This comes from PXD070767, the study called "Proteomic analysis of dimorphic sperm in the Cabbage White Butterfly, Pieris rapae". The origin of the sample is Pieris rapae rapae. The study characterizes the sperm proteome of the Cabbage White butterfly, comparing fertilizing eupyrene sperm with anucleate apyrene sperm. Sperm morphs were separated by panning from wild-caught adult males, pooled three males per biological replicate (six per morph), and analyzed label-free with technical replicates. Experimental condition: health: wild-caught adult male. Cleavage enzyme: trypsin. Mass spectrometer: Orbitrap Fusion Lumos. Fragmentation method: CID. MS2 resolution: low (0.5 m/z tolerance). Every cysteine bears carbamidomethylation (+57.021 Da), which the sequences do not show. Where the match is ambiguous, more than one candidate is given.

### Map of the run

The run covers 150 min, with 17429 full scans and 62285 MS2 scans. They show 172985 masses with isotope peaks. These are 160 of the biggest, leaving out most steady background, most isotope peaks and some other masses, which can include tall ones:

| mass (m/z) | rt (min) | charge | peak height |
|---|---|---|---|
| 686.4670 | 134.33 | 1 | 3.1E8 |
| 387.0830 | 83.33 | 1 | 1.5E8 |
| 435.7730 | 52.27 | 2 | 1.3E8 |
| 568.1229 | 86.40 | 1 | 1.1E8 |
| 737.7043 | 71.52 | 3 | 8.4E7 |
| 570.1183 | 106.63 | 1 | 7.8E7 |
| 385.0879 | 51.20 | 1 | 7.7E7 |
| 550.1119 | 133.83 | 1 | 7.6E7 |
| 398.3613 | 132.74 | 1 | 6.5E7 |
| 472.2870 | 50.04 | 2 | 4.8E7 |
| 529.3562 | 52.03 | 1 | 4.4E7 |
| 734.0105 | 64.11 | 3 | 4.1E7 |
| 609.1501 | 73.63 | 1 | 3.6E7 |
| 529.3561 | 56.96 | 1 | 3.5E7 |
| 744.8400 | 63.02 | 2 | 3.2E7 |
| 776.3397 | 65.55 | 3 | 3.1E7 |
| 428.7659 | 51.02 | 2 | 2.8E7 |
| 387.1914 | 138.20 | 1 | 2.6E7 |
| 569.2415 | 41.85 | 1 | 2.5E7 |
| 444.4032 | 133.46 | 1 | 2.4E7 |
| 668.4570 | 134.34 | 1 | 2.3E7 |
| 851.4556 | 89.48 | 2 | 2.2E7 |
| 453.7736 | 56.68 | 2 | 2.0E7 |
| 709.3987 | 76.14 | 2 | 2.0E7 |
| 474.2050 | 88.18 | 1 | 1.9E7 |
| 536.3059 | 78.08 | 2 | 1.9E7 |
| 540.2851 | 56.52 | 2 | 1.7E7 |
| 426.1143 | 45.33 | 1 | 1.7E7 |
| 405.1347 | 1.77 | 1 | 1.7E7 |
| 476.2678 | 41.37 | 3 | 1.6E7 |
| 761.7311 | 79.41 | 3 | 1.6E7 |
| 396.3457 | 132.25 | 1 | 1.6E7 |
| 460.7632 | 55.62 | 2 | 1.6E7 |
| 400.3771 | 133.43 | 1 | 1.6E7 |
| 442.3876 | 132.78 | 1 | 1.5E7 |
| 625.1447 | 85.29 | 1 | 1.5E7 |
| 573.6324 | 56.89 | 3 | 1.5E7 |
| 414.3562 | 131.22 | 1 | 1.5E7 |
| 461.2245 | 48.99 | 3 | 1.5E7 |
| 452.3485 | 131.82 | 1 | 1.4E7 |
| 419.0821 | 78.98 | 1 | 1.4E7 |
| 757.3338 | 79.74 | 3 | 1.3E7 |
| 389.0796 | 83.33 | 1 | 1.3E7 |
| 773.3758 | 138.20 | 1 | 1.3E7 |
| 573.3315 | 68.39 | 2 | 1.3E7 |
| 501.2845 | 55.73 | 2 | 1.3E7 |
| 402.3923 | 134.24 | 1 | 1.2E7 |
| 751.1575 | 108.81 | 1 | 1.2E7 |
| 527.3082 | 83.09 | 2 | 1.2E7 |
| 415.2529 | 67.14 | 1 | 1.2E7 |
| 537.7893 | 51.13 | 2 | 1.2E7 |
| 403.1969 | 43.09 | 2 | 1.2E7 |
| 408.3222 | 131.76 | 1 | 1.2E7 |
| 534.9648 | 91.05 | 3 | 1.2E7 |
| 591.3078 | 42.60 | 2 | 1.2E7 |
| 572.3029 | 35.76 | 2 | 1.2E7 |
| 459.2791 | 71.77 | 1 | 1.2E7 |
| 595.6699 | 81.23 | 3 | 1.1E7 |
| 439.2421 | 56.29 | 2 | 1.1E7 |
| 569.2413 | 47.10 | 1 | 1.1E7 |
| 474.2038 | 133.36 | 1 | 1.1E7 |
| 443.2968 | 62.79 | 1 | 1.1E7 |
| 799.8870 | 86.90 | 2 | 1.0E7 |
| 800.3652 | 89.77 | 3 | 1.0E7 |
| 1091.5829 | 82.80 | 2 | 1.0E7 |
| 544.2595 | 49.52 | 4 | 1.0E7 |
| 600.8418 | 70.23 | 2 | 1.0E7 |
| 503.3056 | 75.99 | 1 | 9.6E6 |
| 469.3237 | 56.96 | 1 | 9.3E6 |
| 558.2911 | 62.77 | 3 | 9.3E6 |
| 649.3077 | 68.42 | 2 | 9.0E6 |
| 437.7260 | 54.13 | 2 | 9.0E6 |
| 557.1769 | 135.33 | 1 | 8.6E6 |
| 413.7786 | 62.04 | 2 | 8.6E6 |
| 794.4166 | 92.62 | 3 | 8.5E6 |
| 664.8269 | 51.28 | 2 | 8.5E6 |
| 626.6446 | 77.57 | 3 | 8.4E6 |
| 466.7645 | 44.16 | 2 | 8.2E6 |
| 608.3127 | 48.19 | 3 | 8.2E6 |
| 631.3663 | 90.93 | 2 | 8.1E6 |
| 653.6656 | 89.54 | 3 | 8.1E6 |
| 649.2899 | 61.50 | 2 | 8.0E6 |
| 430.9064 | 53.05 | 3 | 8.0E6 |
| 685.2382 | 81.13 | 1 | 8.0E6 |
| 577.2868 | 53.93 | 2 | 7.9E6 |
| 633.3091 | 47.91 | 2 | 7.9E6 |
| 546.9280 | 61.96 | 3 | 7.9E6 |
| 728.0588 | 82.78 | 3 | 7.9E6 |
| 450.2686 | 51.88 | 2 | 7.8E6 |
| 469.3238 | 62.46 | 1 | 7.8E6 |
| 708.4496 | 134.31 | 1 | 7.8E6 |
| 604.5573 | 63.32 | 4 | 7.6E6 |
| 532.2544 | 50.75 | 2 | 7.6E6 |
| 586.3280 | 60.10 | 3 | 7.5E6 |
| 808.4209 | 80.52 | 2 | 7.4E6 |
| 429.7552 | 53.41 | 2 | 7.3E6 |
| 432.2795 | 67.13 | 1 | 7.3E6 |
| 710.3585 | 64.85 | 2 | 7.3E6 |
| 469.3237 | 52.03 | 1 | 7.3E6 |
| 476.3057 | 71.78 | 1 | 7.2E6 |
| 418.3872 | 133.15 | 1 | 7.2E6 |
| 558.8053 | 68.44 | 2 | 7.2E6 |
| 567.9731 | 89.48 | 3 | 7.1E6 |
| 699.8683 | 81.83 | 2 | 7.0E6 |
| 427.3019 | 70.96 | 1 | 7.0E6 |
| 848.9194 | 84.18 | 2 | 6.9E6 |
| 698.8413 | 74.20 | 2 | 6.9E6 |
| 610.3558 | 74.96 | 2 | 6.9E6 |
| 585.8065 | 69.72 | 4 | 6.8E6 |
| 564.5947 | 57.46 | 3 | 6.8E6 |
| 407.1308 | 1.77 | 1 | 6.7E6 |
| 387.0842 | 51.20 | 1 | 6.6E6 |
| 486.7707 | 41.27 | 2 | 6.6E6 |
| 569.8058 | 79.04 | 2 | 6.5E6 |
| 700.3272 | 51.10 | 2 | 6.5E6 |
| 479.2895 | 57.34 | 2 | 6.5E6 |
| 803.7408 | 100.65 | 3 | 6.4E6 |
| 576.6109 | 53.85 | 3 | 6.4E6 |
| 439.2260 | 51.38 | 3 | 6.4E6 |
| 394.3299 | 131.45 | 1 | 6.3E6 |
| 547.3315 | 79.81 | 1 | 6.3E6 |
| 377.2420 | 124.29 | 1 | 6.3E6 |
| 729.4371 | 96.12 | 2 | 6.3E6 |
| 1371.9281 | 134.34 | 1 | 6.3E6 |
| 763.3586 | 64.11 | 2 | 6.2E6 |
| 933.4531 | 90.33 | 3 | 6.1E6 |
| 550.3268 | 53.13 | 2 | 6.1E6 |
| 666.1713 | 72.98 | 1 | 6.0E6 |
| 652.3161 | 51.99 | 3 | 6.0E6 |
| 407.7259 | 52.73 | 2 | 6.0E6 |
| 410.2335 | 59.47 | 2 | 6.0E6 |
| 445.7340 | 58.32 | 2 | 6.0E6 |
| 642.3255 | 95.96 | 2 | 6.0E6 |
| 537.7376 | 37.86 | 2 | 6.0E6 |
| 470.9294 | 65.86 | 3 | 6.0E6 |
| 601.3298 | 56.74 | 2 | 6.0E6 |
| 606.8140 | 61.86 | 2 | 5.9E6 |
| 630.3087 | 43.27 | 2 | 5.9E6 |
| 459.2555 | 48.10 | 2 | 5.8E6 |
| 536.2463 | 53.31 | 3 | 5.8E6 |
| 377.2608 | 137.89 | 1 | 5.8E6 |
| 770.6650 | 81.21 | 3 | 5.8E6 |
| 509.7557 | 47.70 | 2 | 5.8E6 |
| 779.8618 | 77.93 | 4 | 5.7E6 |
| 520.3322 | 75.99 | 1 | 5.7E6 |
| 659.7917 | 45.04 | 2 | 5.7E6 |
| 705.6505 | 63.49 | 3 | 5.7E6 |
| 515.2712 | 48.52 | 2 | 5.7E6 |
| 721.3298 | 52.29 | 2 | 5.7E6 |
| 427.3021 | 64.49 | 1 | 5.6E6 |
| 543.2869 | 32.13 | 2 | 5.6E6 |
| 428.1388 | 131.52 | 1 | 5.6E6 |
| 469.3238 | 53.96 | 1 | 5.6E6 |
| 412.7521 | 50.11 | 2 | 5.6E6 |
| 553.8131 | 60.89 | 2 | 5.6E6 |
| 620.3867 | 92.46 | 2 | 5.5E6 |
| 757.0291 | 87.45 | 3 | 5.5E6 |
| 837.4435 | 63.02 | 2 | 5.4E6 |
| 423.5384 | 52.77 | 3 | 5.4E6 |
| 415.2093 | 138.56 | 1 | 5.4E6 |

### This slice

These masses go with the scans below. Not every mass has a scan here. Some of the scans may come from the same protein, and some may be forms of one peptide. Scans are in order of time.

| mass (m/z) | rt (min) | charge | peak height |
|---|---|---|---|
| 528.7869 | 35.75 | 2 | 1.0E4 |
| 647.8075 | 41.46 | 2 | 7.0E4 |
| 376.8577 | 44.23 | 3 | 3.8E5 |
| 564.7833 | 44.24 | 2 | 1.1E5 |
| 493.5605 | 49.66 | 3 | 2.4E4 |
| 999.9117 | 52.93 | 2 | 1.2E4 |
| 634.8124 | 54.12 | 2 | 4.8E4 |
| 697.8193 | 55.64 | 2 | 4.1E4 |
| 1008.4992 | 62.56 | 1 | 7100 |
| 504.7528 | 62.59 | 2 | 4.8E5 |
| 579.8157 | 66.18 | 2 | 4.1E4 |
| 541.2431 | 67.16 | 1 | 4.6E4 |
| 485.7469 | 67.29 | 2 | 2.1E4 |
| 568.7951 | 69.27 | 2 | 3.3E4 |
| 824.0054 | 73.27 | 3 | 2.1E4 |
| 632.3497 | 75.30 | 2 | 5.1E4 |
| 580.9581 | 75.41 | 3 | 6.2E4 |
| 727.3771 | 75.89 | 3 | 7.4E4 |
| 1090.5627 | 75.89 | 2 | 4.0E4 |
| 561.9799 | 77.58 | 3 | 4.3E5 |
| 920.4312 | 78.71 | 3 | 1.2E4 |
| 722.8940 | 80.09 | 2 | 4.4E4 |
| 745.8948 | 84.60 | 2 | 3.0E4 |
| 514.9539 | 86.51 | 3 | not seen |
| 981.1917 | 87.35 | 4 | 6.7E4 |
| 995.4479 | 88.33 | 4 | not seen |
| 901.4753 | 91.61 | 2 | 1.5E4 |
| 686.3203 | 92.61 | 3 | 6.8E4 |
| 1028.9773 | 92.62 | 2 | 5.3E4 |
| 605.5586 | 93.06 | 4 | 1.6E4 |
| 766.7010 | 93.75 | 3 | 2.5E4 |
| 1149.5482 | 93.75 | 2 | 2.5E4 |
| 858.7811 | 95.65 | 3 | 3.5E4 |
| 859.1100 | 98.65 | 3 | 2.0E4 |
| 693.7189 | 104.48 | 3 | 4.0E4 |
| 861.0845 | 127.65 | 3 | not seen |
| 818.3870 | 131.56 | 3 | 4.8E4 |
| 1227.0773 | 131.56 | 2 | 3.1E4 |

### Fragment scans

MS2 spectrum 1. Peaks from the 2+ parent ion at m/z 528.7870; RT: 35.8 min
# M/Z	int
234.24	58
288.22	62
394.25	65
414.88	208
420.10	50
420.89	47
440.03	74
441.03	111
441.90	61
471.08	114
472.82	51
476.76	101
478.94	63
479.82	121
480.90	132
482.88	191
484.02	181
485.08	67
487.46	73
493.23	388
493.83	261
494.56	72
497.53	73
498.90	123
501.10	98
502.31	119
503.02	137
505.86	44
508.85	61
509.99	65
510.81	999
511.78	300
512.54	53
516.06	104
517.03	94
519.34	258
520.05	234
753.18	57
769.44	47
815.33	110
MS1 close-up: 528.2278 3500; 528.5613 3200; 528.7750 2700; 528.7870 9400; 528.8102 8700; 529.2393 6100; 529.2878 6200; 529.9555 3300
Suggested sequence: SEALTHLASK (strong, 90%)
From: Oligomycin sensitivity conferral protein (PIBRA_LOCUS10284, A0A9P0TRK3, Pieris brassicae)
What each peak is: 234.24 -> y2 | 769.44 -> y7 | 502.31 -> b5 | 520.05 -> parent-18^2

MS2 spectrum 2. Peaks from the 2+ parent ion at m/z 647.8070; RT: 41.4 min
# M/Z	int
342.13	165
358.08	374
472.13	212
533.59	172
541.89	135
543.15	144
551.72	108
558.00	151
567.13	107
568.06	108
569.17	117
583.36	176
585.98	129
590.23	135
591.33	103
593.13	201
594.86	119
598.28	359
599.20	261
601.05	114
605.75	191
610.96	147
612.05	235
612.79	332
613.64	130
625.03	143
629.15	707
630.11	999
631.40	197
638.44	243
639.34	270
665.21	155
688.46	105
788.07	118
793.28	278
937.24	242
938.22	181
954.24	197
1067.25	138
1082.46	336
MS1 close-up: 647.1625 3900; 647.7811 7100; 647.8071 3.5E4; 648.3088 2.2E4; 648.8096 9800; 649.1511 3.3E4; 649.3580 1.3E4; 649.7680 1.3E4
Suggested sequence: VLECYSANPNK (very strong, 99%)
From: MICOS complex subunit MIC19 (PIBRA_LOCUS1765, A0A9P0X3K5, Pieris brassicae)
What each peak is: 358.08 -> y3 | 472.13 -> y4 | 543.15 -> y5 | 630.11 -> y6 | 793.28 -> y7 | 1082.46 -> y9 | 541.89 -> y9^2 | 598.28 -> y10^2 | 342.13 -> b3 | 665.21 -> b5 | 937.24 -> b8 | 938.22 -> b8 M+1

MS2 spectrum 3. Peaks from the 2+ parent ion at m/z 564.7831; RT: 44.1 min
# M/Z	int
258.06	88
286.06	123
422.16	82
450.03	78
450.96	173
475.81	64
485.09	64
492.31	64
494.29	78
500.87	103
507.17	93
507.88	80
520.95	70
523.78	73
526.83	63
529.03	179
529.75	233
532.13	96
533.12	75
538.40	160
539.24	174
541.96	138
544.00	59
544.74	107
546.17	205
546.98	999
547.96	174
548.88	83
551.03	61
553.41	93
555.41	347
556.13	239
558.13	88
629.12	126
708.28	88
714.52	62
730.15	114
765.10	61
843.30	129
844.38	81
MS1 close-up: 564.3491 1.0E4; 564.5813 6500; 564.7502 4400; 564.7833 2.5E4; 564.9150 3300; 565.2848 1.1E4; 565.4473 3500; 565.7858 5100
Suggested sequence: WVLTAGHCGK (very strong, 99%)
From: Vitamin K-dependent protein C (PIBRA_LOCUS9112, A0A9P0XF85, Pieris brassicae)
What each peak is: 558.13 -> y5 | 629.12 -> y6 | 730.15 -> y7 | 843.30 -> y8 | 422.16 -> y8^2 | 286.06 -> b2 | 258.06 -> a2 | 555.41 -> parent-18^2 | 844.38 -> y8 M+1

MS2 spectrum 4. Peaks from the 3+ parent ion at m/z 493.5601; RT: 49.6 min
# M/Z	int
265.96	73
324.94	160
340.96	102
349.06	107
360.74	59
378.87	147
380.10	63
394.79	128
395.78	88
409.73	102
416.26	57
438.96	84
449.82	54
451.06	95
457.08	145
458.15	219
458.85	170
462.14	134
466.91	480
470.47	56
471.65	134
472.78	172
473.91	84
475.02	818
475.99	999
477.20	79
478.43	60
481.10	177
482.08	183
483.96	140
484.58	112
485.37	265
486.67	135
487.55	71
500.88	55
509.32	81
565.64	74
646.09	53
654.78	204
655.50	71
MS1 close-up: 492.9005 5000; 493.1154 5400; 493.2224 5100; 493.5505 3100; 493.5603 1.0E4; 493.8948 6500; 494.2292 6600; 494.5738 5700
Suggested sequence: unknown

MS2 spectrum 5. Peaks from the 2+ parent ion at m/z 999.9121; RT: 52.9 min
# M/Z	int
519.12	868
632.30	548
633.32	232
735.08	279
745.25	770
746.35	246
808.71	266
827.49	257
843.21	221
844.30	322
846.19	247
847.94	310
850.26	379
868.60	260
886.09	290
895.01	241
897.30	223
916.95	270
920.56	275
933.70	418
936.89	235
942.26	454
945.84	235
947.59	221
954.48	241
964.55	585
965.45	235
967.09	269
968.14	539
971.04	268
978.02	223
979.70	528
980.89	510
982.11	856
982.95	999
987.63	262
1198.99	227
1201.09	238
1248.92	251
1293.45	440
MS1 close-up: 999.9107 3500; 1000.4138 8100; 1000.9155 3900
Suggested sequence: TDNCNTCECVIIDEQK (strong, 90%)
From: SMB domain-containing protein (PIBRA_LOCUS1367, A0A9P0X120, Pieris brassicae)
What each peak is: 519.12 -> y4 | 632.30 -> y5 | 745.25 -> y6 | 844.30 -> y7 | 1293.45 -> y10 | 633.32 -> y5 M+1 | 746.35 -> y6 M+1

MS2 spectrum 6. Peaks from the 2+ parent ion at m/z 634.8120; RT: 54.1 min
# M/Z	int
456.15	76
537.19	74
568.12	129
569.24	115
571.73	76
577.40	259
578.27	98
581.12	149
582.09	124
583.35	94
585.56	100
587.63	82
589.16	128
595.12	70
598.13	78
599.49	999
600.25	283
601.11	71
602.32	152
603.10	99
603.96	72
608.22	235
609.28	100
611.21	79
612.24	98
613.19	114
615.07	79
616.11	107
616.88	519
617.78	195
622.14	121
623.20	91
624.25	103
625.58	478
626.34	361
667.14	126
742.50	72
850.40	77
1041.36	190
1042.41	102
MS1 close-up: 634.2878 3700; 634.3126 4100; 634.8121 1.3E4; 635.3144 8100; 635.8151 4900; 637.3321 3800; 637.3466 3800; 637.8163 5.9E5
Suggested sequence: INSGMVVEYEK (strong, 90%)
From: MICOS complex subunit MIC19 (PIBRA_LOCUS1765, A0A9P0X3K5, Pieris brassicae)
What each peak is: 568.12 -> y4 | 667.14 -> y5 | 1041.36 -> y9 | 602.32 -> b6 | 625.58 -> parent-18^2 | 1042.41 -> y9 M+1

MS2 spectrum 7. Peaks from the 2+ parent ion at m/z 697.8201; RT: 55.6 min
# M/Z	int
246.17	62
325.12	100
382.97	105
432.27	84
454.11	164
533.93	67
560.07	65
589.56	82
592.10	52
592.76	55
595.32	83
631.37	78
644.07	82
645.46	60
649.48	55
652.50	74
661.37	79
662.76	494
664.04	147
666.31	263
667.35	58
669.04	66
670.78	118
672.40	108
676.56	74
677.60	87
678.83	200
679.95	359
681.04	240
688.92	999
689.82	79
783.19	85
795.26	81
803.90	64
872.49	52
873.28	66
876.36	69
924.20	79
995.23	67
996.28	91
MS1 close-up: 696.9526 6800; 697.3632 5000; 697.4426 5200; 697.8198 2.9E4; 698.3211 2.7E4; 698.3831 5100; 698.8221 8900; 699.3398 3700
Suggested sequence: QEAAAEEAYWAR (very strong, 99%)
From: MICOS complex subunit MIC19 (PIBRA_LOCUS1765, A0A9P0X3K5, Pieris brassicae)
What each peak is: 246.17 -> y2 | 432.27 -> y3 | 595.32 -> y4 | 666.31 -> y5 | 795.26 -> y6 | 924.20 -> y7 | 533.93 -> y9^2 | 382.97 -> b4-17 | 454.11 -> b5-17 | 783.19 -> b8-17 | 688.92 -> parent-18^2 | 667.35 -> y5 M+1

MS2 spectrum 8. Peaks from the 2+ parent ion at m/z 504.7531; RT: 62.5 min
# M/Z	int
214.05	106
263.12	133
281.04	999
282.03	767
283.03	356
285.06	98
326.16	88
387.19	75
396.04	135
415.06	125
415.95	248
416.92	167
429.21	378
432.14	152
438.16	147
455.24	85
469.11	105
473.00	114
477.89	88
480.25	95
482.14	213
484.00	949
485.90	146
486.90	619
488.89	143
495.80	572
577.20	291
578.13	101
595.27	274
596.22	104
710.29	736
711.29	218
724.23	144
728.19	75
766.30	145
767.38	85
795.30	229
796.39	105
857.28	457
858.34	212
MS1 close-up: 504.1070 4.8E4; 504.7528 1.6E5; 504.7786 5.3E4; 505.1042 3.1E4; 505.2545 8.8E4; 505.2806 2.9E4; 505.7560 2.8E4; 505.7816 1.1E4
Suggested sequence: EITRIDFD (very strong, 99%)
From: Vitamin K-dependent protein C (PIBRA_LOCUS9112, A0A9P0XF85, Pieris brassicae)
What each peak is: 281.04 -> y2 | 396.04 -> y3 | 766.30 -> y6 | 728.19 -> b6 | 263.12 -> y2-18 | 326.16 -> b3-18 | 482.14 -> b4-18 | 595.27 -> b5-18 | 710.29 -> b6-18 | 495.80 -> parent-18^2 | 596.22 -> b5-18 M+1 | 767.38 -> y6 M+1

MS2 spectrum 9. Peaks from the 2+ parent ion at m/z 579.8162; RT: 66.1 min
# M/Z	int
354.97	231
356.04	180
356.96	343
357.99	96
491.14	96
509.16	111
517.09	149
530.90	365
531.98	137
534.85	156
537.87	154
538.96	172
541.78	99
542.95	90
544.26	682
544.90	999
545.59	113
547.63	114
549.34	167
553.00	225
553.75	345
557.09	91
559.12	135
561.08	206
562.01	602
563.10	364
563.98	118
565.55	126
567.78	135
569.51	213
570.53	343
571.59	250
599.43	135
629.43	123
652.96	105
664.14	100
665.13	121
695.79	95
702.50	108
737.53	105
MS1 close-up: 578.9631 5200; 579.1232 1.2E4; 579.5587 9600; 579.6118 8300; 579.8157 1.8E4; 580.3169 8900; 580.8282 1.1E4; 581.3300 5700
Suggested sequence: APVQVFGIDGR (strong, 90%)
From: Oligomycin sensitivity conferral protein (PIBRA_LOCUS10284, A0A9P0TRK3, Pieris brassicae)
What each peak is: 517.09 -> y5 | 544.26 -> y10^2 | 570.53 -> parent-18^2

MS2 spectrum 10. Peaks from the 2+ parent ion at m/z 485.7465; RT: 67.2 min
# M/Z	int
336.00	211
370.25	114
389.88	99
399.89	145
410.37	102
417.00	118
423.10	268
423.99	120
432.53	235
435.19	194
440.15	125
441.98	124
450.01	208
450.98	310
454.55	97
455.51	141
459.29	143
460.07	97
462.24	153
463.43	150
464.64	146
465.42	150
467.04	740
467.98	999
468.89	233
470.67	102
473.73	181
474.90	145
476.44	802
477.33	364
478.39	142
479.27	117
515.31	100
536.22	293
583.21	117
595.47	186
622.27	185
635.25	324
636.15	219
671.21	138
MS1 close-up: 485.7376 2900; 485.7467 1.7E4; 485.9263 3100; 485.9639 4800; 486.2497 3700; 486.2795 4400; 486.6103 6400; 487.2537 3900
Suggested sequence: DGYVIFEK (strong, 95%)
From: Uncharacterized protein (PIBRA_LOCUS1230, A0A9P0SYN5, Pieris brassicae)
What each peak is: 423.10 -> y3 | 536.22 -> y4 | 635.25 -> y5 | 336.00 -> b3 | 476.44 -> parent-18^2

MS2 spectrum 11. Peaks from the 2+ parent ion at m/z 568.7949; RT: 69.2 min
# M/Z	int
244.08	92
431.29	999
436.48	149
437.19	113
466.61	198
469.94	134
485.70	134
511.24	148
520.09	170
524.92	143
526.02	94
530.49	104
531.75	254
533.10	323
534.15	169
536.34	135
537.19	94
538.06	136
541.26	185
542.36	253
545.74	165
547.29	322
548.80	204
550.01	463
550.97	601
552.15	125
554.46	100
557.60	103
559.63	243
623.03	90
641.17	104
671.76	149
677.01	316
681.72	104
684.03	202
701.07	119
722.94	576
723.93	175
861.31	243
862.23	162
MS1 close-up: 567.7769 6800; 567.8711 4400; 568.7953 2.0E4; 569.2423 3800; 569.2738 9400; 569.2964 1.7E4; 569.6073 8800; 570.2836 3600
Suggested sequence: FGAPQSLFGGR (strong, 90%)
From: 3-hydroxypropionyl-coenzyme A dehydratase (PIBRA_LOCUS1446, A0A9P0X1C2, Pieris brassicae)
What each peak is: 436.48 -> y4 | 861.31 -> y8 | 431.29 -> y8^2 | 862.23 -> y8 M+1

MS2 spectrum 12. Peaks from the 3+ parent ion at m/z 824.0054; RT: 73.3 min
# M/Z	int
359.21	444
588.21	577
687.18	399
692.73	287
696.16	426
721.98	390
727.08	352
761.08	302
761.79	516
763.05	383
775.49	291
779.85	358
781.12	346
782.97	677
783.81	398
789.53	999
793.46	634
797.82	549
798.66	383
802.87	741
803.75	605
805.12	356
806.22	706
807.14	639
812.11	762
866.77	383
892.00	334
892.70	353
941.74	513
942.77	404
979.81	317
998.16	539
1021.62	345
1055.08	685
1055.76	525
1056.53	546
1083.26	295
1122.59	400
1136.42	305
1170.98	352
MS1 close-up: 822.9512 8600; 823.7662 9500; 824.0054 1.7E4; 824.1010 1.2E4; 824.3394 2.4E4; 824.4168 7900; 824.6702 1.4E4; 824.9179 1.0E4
Suggested sequence: CGPNCLQFDDQDADFVNDPSR (strong, 90%)
From: Uncharacterized protein (A0A220K8L3, Pieris rapae)
What each peak is: 359.21 -> y3 | 588.21 -> y5 | 687.18 -> y6 | 1021.62 -> y17^2 | 892.70 -> b15^2 | 1056.53 -> b18^2 | 941.74 -> b16^2 or y16^2

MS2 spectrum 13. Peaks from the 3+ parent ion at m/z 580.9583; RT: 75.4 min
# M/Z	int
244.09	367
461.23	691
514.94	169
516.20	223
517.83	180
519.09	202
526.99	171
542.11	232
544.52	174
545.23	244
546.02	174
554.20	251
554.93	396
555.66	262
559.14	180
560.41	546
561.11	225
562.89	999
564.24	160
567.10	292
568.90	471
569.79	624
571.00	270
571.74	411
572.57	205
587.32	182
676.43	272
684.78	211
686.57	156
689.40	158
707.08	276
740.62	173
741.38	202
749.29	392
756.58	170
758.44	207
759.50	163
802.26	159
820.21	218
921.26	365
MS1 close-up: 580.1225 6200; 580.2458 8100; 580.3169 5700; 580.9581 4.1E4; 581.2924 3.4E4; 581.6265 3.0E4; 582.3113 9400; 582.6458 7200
Suggested sequence: TMM[Oxidation]QALQTIFAINDK (weak, 50%); else TM[Oxidation]MQALQTIFAINDK (weak, 40%)
Positional isomers that this scan does not fully resolve.
From: AAA+ ATPase domain-containing protein (PMACD_LOCUS13751, A0A821WPD9, Pieris macdunnoughi)
What each peak is, taking the likeliest candidate: 560.41 -> y5 | 707.08 -> y6 | 517.83 -> b9^2 | 740.62 -> b13^2 | 542.11 -> y5-18 | 561.11 -> b5-18 | 461.23 -> y8^2 or b8^2 | 802.26 -> b7-18 or y7-18 | 921.26 -> y8 or b8

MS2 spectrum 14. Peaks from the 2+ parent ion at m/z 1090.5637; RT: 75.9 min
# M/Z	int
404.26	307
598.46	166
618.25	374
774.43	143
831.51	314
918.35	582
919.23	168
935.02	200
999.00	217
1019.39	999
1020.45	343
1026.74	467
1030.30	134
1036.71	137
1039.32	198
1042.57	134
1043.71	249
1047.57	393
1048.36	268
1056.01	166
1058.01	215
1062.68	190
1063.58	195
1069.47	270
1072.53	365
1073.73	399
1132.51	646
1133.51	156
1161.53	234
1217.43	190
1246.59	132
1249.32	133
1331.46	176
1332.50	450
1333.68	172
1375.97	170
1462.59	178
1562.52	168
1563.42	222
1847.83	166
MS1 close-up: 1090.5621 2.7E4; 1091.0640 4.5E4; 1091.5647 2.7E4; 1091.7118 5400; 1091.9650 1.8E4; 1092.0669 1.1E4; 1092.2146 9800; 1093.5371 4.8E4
Suggested sequence: IAAGYENESLLTSGGVTIAGTR (strong, 90%)
What each peak is: 404.26 -> y4 | 618.25 -> y6 | 774.43 -> y8 | 831.51 -> y9 | 918.35 -> y10 | 1019.39 -> y11 | 1132.51 -> y12 | 1332.50 -> y14 | 999.00 -> y20^2 | 1161.53 -> b11 | 1562.52 -> b16 | 1847.83 -> b19 | 1030.30 -> b10-18 | 1331.46 -> b13-18 | 919.23 -> y10 M+1 | 1020.45 -> y11 M+1 | 1133.51 -> y12 M+1 | 1333.68 -> y14 M+1

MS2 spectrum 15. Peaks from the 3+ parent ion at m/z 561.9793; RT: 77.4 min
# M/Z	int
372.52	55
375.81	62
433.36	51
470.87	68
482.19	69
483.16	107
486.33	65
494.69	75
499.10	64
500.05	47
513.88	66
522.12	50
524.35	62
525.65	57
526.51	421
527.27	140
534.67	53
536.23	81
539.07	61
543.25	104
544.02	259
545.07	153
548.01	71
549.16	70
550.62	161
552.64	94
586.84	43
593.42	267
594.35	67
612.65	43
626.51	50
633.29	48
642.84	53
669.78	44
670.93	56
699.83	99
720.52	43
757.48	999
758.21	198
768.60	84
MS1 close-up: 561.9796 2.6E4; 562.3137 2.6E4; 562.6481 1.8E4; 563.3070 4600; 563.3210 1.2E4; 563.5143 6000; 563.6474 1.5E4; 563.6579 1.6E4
Suggested sequence: no confident match

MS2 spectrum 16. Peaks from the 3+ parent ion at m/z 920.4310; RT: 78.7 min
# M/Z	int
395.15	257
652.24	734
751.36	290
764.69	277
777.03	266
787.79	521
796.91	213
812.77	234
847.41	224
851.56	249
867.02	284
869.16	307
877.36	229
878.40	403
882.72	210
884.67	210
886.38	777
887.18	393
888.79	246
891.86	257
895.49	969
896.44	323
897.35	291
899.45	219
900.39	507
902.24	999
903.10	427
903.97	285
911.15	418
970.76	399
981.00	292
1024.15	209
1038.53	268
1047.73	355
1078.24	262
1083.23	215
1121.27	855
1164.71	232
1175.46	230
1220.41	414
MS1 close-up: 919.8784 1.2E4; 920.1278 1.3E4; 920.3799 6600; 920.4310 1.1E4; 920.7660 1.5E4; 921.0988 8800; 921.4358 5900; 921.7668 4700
Suggested sequence: YKFPEPNPFVSEEEEGEVASVGYR (weak, 60%); else anything else (weak, 40%)
From: Eukaryotic translation initiation factor 3 subunit D (PIBRA_LOCUS2418, A0A9P0T5D9, Pieris brassicae), if the peptide is right
What each peak is: 395.15 -> y3 | 652.24 -> y6 | 751.36 -> y7 | 1047.73 -> y19^2 | 847.41 -> b14^2

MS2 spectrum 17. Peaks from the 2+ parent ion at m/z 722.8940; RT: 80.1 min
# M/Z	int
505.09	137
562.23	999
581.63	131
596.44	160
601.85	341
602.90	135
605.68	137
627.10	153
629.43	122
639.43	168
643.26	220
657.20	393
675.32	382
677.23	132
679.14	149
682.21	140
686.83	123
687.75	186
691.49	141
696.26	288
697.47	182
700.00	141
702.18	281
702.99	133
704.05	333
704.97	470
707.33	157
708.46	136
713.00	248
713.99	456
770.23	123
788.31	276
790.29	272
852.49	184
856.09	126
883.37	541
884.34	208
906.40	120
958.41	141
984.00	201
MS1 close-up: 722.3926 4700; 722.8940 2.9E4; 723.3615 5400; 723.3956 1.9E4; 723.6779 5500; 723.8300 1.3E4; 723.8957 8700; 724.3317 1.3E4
Suggested sequence: IIEETAILGCLGR (strong, 90%)
From: 3-hydroxypropionyl-coenzyme A dehydratase (PIBRA_LOCUS1446, A0A9P0X1C2, Pieris brassicae)
What each peak is: 505.09 -> y4 | 562.23 -> y5 | 675.32 -> y6 | 788.31 -> y7 | 657.20 -> b6 | 770.23 -> b7 | 883.37 -> b8 | 713.99 -> parent-18^2 | 884.34 -> b8 M+1

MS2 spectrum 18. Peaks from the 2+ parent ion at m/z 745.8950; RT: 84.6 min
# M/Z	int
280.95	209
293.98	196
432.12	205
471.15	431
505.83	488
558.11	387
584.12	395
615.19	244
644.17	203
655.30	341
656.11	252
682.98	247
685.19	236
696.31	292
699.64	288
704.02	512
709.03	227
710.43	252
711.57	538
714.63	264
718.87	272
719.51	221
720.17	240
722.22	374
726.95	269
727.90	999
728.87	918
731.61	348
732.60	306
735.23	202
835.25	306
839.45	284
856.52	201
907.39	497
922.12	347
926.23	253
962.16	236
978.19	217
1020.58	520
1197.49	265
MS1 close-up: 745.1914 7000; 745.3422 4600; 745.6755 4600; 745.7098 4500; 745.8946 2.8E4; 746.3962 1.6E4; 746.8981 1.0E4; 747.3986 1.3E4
Suggested sequence: DLLEIANSNQVFK (very strong, 99%)
From: Uncharacterized protein (A0A220K8L3, Pieris rapae)
What each peak is: 293.98 -> y2 | 722.22 -> y6 | 907.39 -> y8 | 1020.58 -> y9 | 471.15 -> b4 | 584.12 -> b5 | 655.30 -> b6 | 1197.49 -> b11

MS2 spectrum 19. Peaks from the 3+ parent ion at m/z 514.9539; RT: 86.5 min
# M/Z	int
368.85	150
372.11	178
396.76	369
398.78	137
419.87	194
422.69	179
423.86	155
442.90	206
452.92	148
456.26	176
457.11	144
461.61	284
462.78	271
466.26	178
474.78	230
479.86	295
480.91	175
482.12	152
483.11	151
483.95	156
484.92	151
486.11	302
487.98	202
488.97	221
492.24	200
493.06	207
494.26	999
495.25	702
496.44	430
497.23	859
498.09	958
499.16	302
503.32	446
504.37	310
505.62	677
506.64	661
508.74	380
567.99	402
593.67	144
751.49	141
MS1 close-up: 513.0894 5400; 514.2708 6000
Suggested sequence: unknown

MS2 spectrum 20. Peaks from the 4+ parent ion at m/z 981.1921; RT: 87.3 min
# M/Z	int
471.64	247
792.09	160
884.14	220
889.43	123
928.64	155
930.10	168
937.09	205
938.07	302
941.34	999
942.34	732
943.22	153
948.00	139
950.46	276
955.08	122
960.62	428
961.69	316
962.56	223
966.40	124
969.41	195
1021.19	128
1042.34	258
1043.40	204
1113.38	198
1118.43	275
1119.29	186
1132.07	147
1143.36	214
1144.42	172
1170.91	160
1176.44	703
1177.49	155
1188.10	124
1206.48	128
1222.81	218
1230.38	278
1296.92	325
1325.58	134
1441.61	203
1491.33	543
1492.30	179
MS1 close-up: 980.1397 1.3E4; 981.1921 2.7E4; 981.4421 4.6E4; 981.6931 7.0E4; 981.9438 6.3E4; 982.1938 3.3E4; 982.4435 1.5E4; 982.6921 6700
Suggested sequence: DACQGDSGGPAVHEDKLLGMVSFGYGCATPGSFGVYSK (weak, 60%); else anything else (weak, 40%)
From: Vitamin K-dependent protein C (PIBRA_LOCUS9112, A0A9P0XF85, Pieris brassicae), if the peptide is right
What each peak is: 941.34 -> y9 | 1042.34 -> y10 | 1113.38 -> y11 | 969.41 -> y27^3 | 1296.92 -> b25^2 | 1325.58 -> b26^2 | 937.09 -> b27^3 | 960.62 -> b28^3 | 1491.33 -> b29^2 | 1230.38 -> b36^3 | 942.34 -> y9 M+1 | 1043.40 -> y10 M+1

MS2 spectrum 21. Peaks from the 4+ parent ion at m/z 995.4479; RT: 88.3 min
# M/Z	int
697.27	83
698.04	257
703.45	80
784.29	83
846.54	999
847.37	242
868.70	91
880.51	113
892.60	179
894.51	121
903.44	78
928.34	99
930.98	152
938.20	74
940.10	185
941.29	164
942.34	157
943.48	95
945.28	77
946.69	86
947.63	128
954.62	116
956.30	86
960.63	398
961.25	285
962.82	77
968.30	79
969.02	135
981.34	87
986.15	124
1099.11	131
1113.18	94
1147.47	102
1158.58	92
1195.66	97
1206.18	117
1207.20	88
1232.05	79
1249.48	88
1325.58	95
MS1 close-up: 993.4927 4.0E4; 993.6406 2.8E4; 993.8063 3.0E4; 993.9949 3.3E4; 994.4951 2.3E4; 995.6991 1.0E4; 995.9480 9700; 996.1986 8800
Suggested sequence: no peptide assigned

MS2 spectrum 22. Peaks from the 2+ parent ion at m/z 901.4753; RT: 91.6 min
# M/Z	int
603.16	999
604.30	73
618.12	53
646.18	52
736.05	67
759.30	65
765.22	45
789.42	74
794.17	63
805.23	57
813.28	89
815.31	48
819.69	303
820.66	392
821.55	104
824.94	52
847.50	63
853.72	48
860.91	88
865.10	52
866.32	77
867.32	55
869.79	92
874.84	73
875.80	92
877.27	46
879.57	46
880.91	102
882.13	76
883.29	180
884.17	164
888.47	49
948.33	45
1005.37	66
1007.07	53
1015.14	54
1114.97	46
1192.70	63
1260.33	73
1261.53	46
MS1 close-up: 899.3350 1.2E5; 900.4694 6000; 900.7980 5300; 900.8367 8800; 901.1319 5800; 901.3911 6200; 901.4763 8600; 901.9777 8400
Suggested sequence: TILDVGCGGGILSEALAR (weak, 60%); else anything else (weak, 40%)
From: Ubiquinone biosynthesis O-methyltransferase, mitochondrial (coq3, A0A9P0XK75, Pieris brassicae), if the peptide is right
What each peak is: 646.18 -> y6

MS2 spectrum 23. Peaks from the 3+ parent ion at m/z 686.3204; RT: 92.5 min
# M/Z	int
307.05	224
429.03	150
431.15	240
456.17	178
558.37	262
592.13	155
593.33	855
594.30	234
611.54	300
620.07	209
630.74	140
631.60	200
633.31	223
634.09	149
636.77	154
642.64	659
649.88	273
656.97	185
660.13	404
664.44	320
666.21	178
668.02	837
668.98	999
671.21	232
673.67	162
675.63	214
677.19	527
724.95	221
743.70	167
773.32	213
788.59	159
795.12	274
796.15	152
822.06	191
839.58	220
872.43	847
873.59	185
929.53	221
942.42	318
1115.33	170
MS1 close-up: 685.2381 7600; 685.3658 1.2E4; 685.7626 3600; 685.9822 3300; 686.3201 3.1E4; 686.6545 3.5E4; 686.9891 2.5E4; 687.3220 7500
Suggested sequence: SLLCSVLVNEFNDCVCK (strong, 90%)
From: MICOS complex subunit MIC19 (PIBRA_LOCUS1765, A0A9P0X3K5, Pieris brassicae)
What each peak is: 307.05 -> y2 | 795.12 -> y6 | 942.42 -> y7 | 593.33 -> y9^2 | 642.64 -> y10^2 | 660.13 -> b6 | 773.32 -> b7 | 1115.33 -> b10 | 558.37 -> b10^2 | 631.60 -> b11^2 | 456.17 -> b4-18 | 872.43 -> b8 or y14^2 | 796.15 -> y6 M+1

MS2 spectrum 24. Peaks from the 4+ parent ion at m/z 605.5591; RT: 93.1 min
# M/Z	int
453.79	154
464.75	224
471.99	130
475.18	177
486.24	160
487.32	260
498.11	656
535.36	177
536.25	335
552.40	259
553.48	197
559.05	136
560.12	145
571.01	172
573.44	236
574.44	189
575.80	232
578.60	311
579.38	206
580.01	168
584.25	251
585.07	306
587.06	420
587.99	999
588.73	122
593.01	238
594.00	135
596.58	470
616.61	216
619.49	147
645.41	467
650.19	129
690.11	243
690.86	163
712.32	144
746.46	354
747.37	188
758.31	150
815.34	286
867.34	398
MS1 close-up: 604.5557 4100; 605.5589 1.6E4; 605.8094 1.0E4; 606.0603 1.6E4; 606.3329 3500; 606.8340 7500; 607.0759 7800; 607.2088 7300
Suggested sequence: SKEHPFDFDFQLLELSEPLK (strong, 90%)
From: Vitamin K-dependent protein C (PIBRA_LOCUS9112, A0A9P0XF85, Pieris brassicae)
What each peak is: 486.24 -> y4 | 573.44 -> y5 | 815.34 -> y7 | 552.40 -> b9^2 | 690.11 -> b11^2 | 746.46 -> b12^2 | 498.11 -> b12^3 | 867.34 -> b14^2 | 645.41 -> b16^3

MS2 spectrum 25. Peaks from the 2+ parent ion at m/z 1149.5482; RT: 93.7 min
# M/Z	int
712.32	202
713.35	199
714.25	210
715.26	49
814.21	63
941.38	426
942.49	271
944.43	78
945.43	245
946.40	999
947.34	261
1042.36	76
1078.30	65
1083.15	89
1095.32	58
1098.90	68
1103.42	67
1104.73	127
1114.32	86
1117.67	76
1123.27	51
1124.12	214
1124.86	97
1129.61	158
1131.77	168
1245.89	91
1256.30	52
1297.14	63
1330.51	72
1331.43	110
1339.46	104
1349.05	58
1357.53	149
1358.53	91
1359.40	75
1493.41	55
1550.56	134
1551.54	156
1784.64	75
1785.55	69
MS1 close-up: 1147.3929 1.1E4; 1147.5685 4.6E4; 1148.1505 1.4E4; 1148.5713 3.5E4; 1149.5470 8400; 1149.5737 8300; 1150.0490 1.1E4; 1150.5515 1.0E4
Suggested sequence: LLGMVSFGYGCATPGSFGVYSK (strong, 90%)
From: Vitamin K-dependent protein C (PIBRA_LOCUS9112, A0A9P0XF85, Pieris brassicae)
What each peak is: 941.38 -> y9 | 1042.36 -> y10 | 1330.51 -> y13 | 1550.56 -> y15 | 1357.53 -> b13 | 1095.32 -> y11-18 | 1339.46 -> b13-18 | 942.49 -> y9 M+1 | 1358.53 -> b13 M+1 | 1551.54 -> y15 M+1

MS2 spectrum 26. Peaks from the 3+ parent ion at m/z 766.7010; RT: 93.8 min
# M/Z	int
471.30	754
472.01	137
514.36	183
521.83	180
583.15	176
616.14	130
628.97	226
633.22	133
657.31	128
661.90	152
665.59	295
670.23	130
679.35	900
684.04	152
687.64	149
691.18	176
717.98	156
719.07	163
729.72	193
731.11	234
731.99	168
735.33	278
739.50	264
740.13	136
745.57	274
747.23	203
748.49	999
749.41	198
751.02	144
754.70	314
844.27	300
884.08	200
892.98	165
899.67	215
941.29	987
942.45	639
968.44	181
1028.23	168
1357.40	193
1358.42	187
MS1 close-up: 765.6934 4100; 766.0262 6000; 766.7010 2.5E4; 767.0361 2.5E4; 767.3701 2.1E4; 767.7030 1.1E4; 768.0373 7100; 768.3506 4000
Suggested sequence: LLGMVSFGYGCATPGSFGVYSK (strong, 90%)
From: Vitamin K-dependent protein C (PIBRA_LOCUS9112, A0A9P0XF85, Pieris brassicae)
What each peak is: 844.27 -> y8 | 941.29 -> y9 | 471.30 -> y9^2 | 521.83 -> y10^2 | 665.59 -> y13^2 | 514.36 -> b5 | 748.49 -> b7 | 968.44 -> b9 | 1357.40 -> b13 | 679.35 -> b13^2 | 583.15 -> b6-18 | 670.23 -> b13-18^2 | 747.23 -> y14^2 or b15-18^2 | 892.98 -> y17^2 or b18-18^2 | 749.41 -> b7 M+1 | 1358.42 -> b13 M+1

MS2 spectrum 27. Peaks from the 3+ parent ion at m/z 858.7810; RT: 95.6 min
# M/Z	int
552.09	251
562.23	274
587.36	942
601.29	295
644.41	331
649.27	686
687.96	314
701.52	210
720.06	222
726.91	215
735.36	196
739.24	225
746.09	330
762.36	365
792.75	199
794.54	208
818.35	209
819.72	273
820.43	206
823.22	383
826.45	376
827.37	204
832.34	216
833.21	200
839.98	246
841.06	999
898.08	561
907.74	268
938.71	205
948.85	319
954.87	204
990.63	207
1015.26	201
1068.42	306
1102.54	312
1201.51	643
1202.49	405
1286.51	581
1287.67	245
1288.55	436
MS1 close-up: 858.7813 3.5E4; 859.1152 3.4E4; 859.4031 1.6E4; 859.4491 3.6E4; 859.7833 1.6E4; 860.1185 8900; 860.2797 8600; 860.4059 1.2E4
Suggested sequence: FAIQSNGAEALALSPQTLLSCNIR (strong, 90%)
From: SMB domain-containing protein (PIBRA_LOCUS1367, A0A9P0X120, Pieris brassicae)
What each peak is: 562.23 -> y4 | 649.27 -> y5 | 762.36 -> y6 | 1201.51 -> y10 | 601.29 -> y10^2 | 1288.55 -> y11 | 701.52 -> y12^2 | 1102.54 -> b11 | 587.36 -> b12^2 | 1286.51 -> b13 | 726.91 -> b15-18^2 | 898.08 -> b18-18^2 | 820.43 -> y15-17^2 or y15-18^2 | 1202.49 -> y10 M+1 | 1287.67 -> b13 M+1

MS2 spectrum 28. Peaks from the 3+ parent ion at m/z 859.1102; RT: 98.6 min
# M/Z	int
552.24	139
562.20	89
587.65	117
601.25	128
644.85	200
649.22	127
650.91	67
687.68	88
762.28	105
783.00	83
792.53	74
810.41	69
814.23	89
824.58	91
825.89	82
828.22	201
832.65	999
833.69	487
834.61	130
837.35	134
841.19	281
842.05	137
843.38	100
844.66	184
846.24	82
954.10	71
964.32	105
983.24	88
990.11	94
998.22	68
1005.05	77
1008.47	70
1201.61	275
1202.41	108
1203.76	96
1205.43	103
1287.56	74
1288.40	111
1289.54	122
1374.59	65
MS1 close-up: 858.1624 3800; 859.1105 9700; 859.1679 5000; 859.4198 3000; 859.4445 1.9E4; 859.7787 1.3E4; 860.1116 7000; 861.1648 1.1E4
Relative to scan 27, this peptide measures about 0.99 Da heavier. Shared peaks include that scan's b12^2, y4, y5, y6, y10, y10^2 and y11.
Suggested sequence: FAIQSN[Deamidated]GAEALALSPQTLLSCNIR (moderate, 70%); else FAIQ[Deamidated]SNGAEALALSPQTLLSCNIR (very weak, 5%); else anything else (very weak, 25%)
Positional isomers that this scan does not fully resolve.
From: SMB domain-containing protein (PIBRA_LOCUS1367, A0A9P0X120, Pieris brassicae), if the peptide is right
What each peak is, taking the likeliest candidate: 562.20 -> y4 | 649.22 -> y5 | 762.28 -> y6 | 1201.61 -> y10 | 601.25 -> y10^2 | 1288.40 -> y11 | 587.65 -> b12^2 | 1287.56 -> b13 | 1374.59 -> b14 | 687.68 -> b14^2 | 964.32 -> b19^2

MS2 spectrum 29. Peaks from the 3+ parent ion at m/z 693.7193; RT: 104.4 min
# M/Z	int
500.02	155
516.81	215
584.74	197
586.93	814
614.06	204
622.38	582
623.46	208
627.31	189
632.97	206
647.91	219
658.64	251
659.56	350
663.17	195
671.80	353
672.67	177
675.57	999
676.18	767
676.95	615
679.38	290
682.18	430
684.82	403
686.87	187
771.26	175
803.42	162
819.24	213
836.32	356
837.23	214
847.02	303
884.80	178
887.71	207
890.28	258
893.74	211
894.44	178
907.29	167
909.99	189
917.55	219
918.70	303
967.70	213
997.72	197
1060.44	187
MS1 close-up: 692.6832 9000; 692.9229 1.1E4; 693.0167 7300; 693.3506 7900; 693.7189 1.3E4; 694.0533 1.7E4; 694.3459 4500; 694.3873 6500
Suggested sequence: FISIKDLLEIANSNQVFK (strong, 90%)
From: Uncharacterized protein (A0A220K8L3, Pieris rapae)
What each peak is: 836.32 -> y7 | 907.29 -> y8 | 909.99 -> y16^2 | 586.93 -> b10^2 | 622.38 -> b11^2 | 893.74 -> b16^2 | 679.38 -> b12^2 or y12-18^2 | 837.23 -> y7 M+1

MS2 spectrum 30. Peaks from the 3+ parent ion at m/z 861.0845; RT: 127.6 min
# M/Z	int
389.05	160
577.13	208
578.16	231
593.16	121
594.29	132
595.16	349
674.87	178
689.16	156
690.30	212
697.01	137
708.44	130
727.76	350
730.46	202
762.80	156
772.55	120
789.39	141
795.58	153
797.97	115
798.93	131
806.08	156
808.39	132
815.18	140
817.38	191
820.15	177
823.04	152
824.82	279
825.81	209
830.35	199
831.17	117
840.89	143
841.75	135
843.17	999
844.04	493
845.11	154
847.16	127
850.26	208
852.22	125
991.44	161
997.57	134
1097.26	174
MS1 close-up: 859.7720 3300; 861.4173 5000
Suggested sequence: GVDESDIESFVVTVLSDVTEANQK (strong, 90%)
From: SMB domain-containing protein (PIBRA_LOCUS1367, A0A9P0X120, Pieris brassicae)
What each peak is: 389.05 -> y3 | 690.30 -> y6 | 789.39 -> y7 | 991.44 -> y9 | 1097.26 -> b21^2 | 730.46 -> b14-18^2 | 830.35 -> b16-18^2

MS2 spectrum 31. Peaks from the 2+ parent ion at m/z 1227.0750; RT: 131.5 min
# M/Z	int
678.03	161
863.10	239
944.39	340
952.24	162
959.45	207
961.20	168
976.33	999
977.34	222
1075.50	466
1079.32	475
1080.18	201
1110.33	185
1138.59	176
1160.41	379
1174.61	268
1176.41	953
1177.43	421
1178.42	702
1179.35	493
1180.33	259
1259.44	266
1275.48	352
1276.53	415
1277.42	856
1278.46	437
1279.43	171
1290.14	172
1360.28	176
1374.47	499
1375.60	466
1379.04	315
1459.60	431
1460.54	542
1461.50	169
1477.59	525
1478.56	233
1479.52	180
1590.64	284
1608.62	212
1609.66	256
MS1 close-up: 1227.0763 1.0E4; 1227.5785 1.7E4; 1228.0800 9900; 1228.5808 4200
Suggested sequence: GVDESDIESFVVTVLSDVTEANQ (strong, 90%)
From: SMB domain-containing protein (PIBRA_LOCUS1367, A0A9P0X120, Pieris brassicae)
What each peak is: 863.10 -> y8 | 976.33 -> y9 | 1075.50 -> y10 | 1176.41 -> y11 | 1275.48 -> y12 | 1374.47 -> y13 | 1608.62 -> y15 | 1079.32 -> b10 | 1178.42 -> b11 | 1277.42 -> b12 | 1477.59 -> b14 | 1590.64 -> b15 | 1160.41 -> b11-18 | 1259.44 -> b12-18 | 1459.60 -> b14-18 | 977.34 -> y9 M+1 | 1080.18 -> b10 M+1 | 1177.43 -> y11 M+1 | 1179.35 -> b11 M+1 | 1278.46 -> b12 M+1 | 1375.60 -> y13 M+1 | 1478.56 -> b14 M+1 | 1609.66 -> y15 M+1

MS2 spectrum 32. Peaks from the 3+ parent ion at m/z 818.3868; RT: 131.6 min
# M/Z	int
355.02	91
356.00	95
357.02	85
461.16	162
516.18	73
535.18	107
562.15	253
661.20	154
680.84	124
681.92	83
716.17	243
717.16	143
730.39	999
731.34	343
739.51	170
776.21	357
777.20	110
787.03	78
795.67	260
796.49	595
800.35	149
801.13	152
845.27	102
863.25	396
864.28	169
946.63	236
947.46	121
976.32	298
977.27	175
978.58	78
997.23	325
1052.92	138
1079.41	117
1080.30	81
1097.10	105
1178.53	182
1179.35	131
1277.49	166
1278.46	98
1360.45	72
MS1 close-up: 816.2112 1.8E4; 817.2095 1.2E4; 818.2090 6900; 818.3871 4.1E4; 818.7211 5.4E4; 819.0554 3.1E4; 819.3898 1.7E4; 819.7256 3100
The same neutral mass as scan 31, in a different charge state and at about the same time. Recurring here: that scan's b10, b11, b12, y8 and y9.
Suggested sequence: GVDESDIESFVVTVLSDVTEANQ (very strong, 99%)
From: SMB domain-containing protein (PIBRA_LOCUS1367, A0A9P0X120, Pieris brassicae)
What each peak is: 461.16 -> y4 | 562.15 -> y5 | 661.20 -> y6 | 776.21 -> y7 | 863.25 -> y8 | 976.32 -> y9 | 716.17 -> b7 | 845.27 -> b8 | 1079.41 -> b10 | 1178.53 -> b11 | 1277.49 -> b12 | 739.51 -> b14^2 | 946.63 -> b18^2 | 997.23 -> b19^2 | 1097.10 -> b21^2 | 1360.45 -> b13-18 | 680.84 -> b13-18^2 | 730.39 -> b14-18^2 | 787.03 -> b15-18^2 | 717.16 -> b7 M+1 | 777.20 -> y7 M+1 | 864.28 -> y8 M+1 | 977.27 -> y9 M+1 | 1080.30 -> b10 M+1 | 1179.35 -> b11 M+1 | 1278.46 -> b12 M+1

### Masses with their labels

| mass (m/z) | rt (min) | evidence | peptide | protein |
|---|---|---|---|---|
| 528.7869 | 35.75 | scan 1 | SEALTHLASK | Oligomycin sensitivity conferral protein (A0A9P0TRK3) |
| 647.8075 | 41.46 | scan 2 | VLECYSANPNK | MICOS complex subunit MIC19 (A0A9P0X3K5) |
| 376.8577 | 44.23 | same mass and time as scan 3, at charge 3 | WVLTAGHCGK | Vitamin K-dependent protein C (A0A9P0XF85) |
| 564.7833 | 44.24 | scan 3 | WVLTAGHCGK | Vitamin K-dependent protein C (A0A9P0XF85) |
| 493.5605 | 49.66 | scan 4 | unlabelled | - |
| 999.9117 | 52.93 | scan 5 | TDNCNTCECVIIDEQK | SMB domain-containing protein (A0A9P0X120) |
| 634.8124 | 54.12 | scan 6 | INSGMVVEYEK | MICOS complex subunit MIC19 (A0A9P0X3K5) |
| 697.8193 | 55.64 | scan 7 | QEAAAEEAYWAR | MICOS complex subunit MIC19 (A0A9P0X3K5) |
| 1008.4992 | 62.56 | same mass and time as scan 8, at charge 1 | EITRIDFD | Vitamin K-dependent protein C (A0A9P0XF85) |
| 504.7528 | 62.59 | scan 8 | EITRIDFD | Vitamin K-dependent protein C (A0A9P0XF85) |
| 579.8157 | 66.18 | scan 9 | APVQVFGIDGR | Oligomycin sensitivity conferral protein (A0A9P0TRK3) |
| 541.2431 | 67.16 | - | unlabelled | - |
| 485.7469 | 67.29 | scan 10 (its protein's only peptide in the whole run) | DGYVIFEK | Uncharacterized protein (A0A9P0SYN5) (rests on one peptide) |
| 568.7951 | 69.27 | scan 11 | FGAPQSLFGGR | 3-hydroxypropionyl-coenzyme A dehydratase (A0A9P0X1C2) |
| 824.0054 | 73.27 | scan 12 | CGPNCLQFDDQDADFVNDPSR | Uncharacterized protein (A0A220K8L3) |
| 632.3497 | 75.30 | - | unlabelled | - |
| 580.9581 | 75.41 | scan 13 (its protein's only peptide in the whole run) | TMM[Oxidation]QALQTIFAINDK (site uncertain) | AAA+ ATPase domain-containing protein (A0A821WPD9) (rests on one peptide) |
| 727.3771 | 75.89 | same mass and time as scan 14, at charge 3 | IAAGYENESLLTSGGVTIAGTR | - |
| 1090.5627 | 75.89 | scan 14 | IAAGYENESLLTSGGVTIAGTR | - |
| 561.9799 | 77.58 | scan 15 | unlabelled | - |
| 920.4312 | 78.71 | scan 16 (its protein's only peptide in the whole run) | YKFPEPNPFVSEEEEGEVASVGYR (uncertain) | Eukaryotic translation initiation factor 3 subunit D (A0A9P0T5D9), if the peptide is right (rests on one peptide) |
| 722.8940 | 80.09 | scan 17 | IIEETAILGCLGR | 3-hydroxypropionyl-coenzyme A dehydratase (A0A9P0X1C2) |
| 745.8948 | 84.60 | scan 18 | DLLEIANSNQVFK | Uncharacterized protein (A0A220K8L3) |
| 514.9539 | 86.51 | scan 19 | unlabelled | - |
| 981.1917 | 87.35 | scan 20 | DACQGDSGGPAVHEDKLLGMVSFGYGCATPGSFGVYSK (uncertain) | Vitamin K-dependent protein C (A0A9P0XF85), if the peptide is right |
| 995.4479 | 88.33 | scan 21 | unlabelled | - |
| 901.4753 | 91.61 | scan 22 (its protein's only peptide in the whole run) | TILDVGCGGGILSEALAR (uncertain) | coq3, if the peptide is right (rests on one peptide) |
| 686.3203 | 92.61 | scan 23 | SLLCSVLVNEFNDCVCK | MICOS complex subunit MIC19 (A0A9P0X3K5) |
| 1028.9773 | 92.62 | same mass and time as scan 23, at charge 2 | SLLCSVLVNEFNDCVCK | MICOS complex subunit MIC19 (A0A9P0X3K5) |
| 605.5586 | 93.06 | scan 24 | SKEHPFDFDFQLLELSEPLK | Vitamin K-dependent protein C (A0A9P0XF85) |
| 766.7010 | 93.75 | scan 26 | LLGMVSFGYGCATPGSFGVYSK | Vitamin K-dependent protein C (A0A9P0XF85) |
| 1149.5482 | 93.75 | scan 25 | LLGMVSFGYGCATPGSFGVYSK | Vitamin K-dependent protein C (A0A9P0XF85) |
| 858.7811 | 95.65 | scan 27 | FAIQSNGAEALALSPQTLLSCNIR | SMB domain-containing protein (A0A9P0X120) |
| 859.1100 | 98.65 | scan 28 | FAIQSN[Deamidated]GAEALALSPQTLLSCNIR (uncertain) | SMB domain-containing protein (A0A9P0X120), if the peptide is right |
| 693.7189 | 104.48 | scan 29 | FISIKDLLEIANSNQVFK | Uncharacterized protein (A0A220K8L3) |
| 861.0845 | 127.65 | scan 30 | GVDESDIESFVVTVLSDVTEANQK | SMB domain-containing protein (A0A9P0X120) |
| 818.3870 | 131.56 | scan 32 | GVDESDIESFVVTVLSDVTEANQ | SMB domain-containing protein (A0A9P0X120) |
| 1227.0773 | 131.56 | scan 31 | GVDESDIESFVVTVLSDVTEANQ | SMB domain-containing protein (A0A9P0X120) |

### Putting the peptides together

- Scans 1 and 9: 2 peptides of Oligomycin sensitivity conferral protein (PIBRA_LOCUS10284, A0A9P0TRK3, Pieris brassicae). These scans cover residues 25-35 and 85-94 of its 209 residues.
- Scans 2, 6, 7 and 23: 4 peptides of MICOS complex subunit MIC19 (PIBRA_LOCUS1765, A0A9P0X3K5, Pieris brassicae). These scans cover residues 60-71, 83-93 and 124-151 of its 161 residues.
- Scans 3, 8, 24, 25 and 26: 4 peptides of Vitamin K-dependent protein C (PIBRA_LOCUS9112, A0A9P0XF85, Pieris brassicae). These scans cover residues 158-167, 199-218, 314-335 and 345-352 of its 352 residues. Scan 20 may belong here too.
- Scans 5, 27, 30, 31 and 32: 4 peptides of SMB domain-containing protein (PIBRA_LOCUS1367, A0A9P0X120, Pieris brassicae). These scans cover residues 107-122, 234-257 and 411-434 of its 435 residues. Scan 28 may belong here too.
- Scans 11 and 17: 2 peptides of 3-hydroxypropionyl-coenzyme A dehydratase (PIBRA_LOCUS1446, A0A9P0X1C2, Pieris brassicae). These scans cover residues 160-172 and 174-184 of its 329 residues.
- Scans 12, 18 and 29: 3 peptides of Uncharacterized protein (A0A220K8L3, Pieris rapae). These scans cover residues 49-69 and 116-133 of its 175 residues.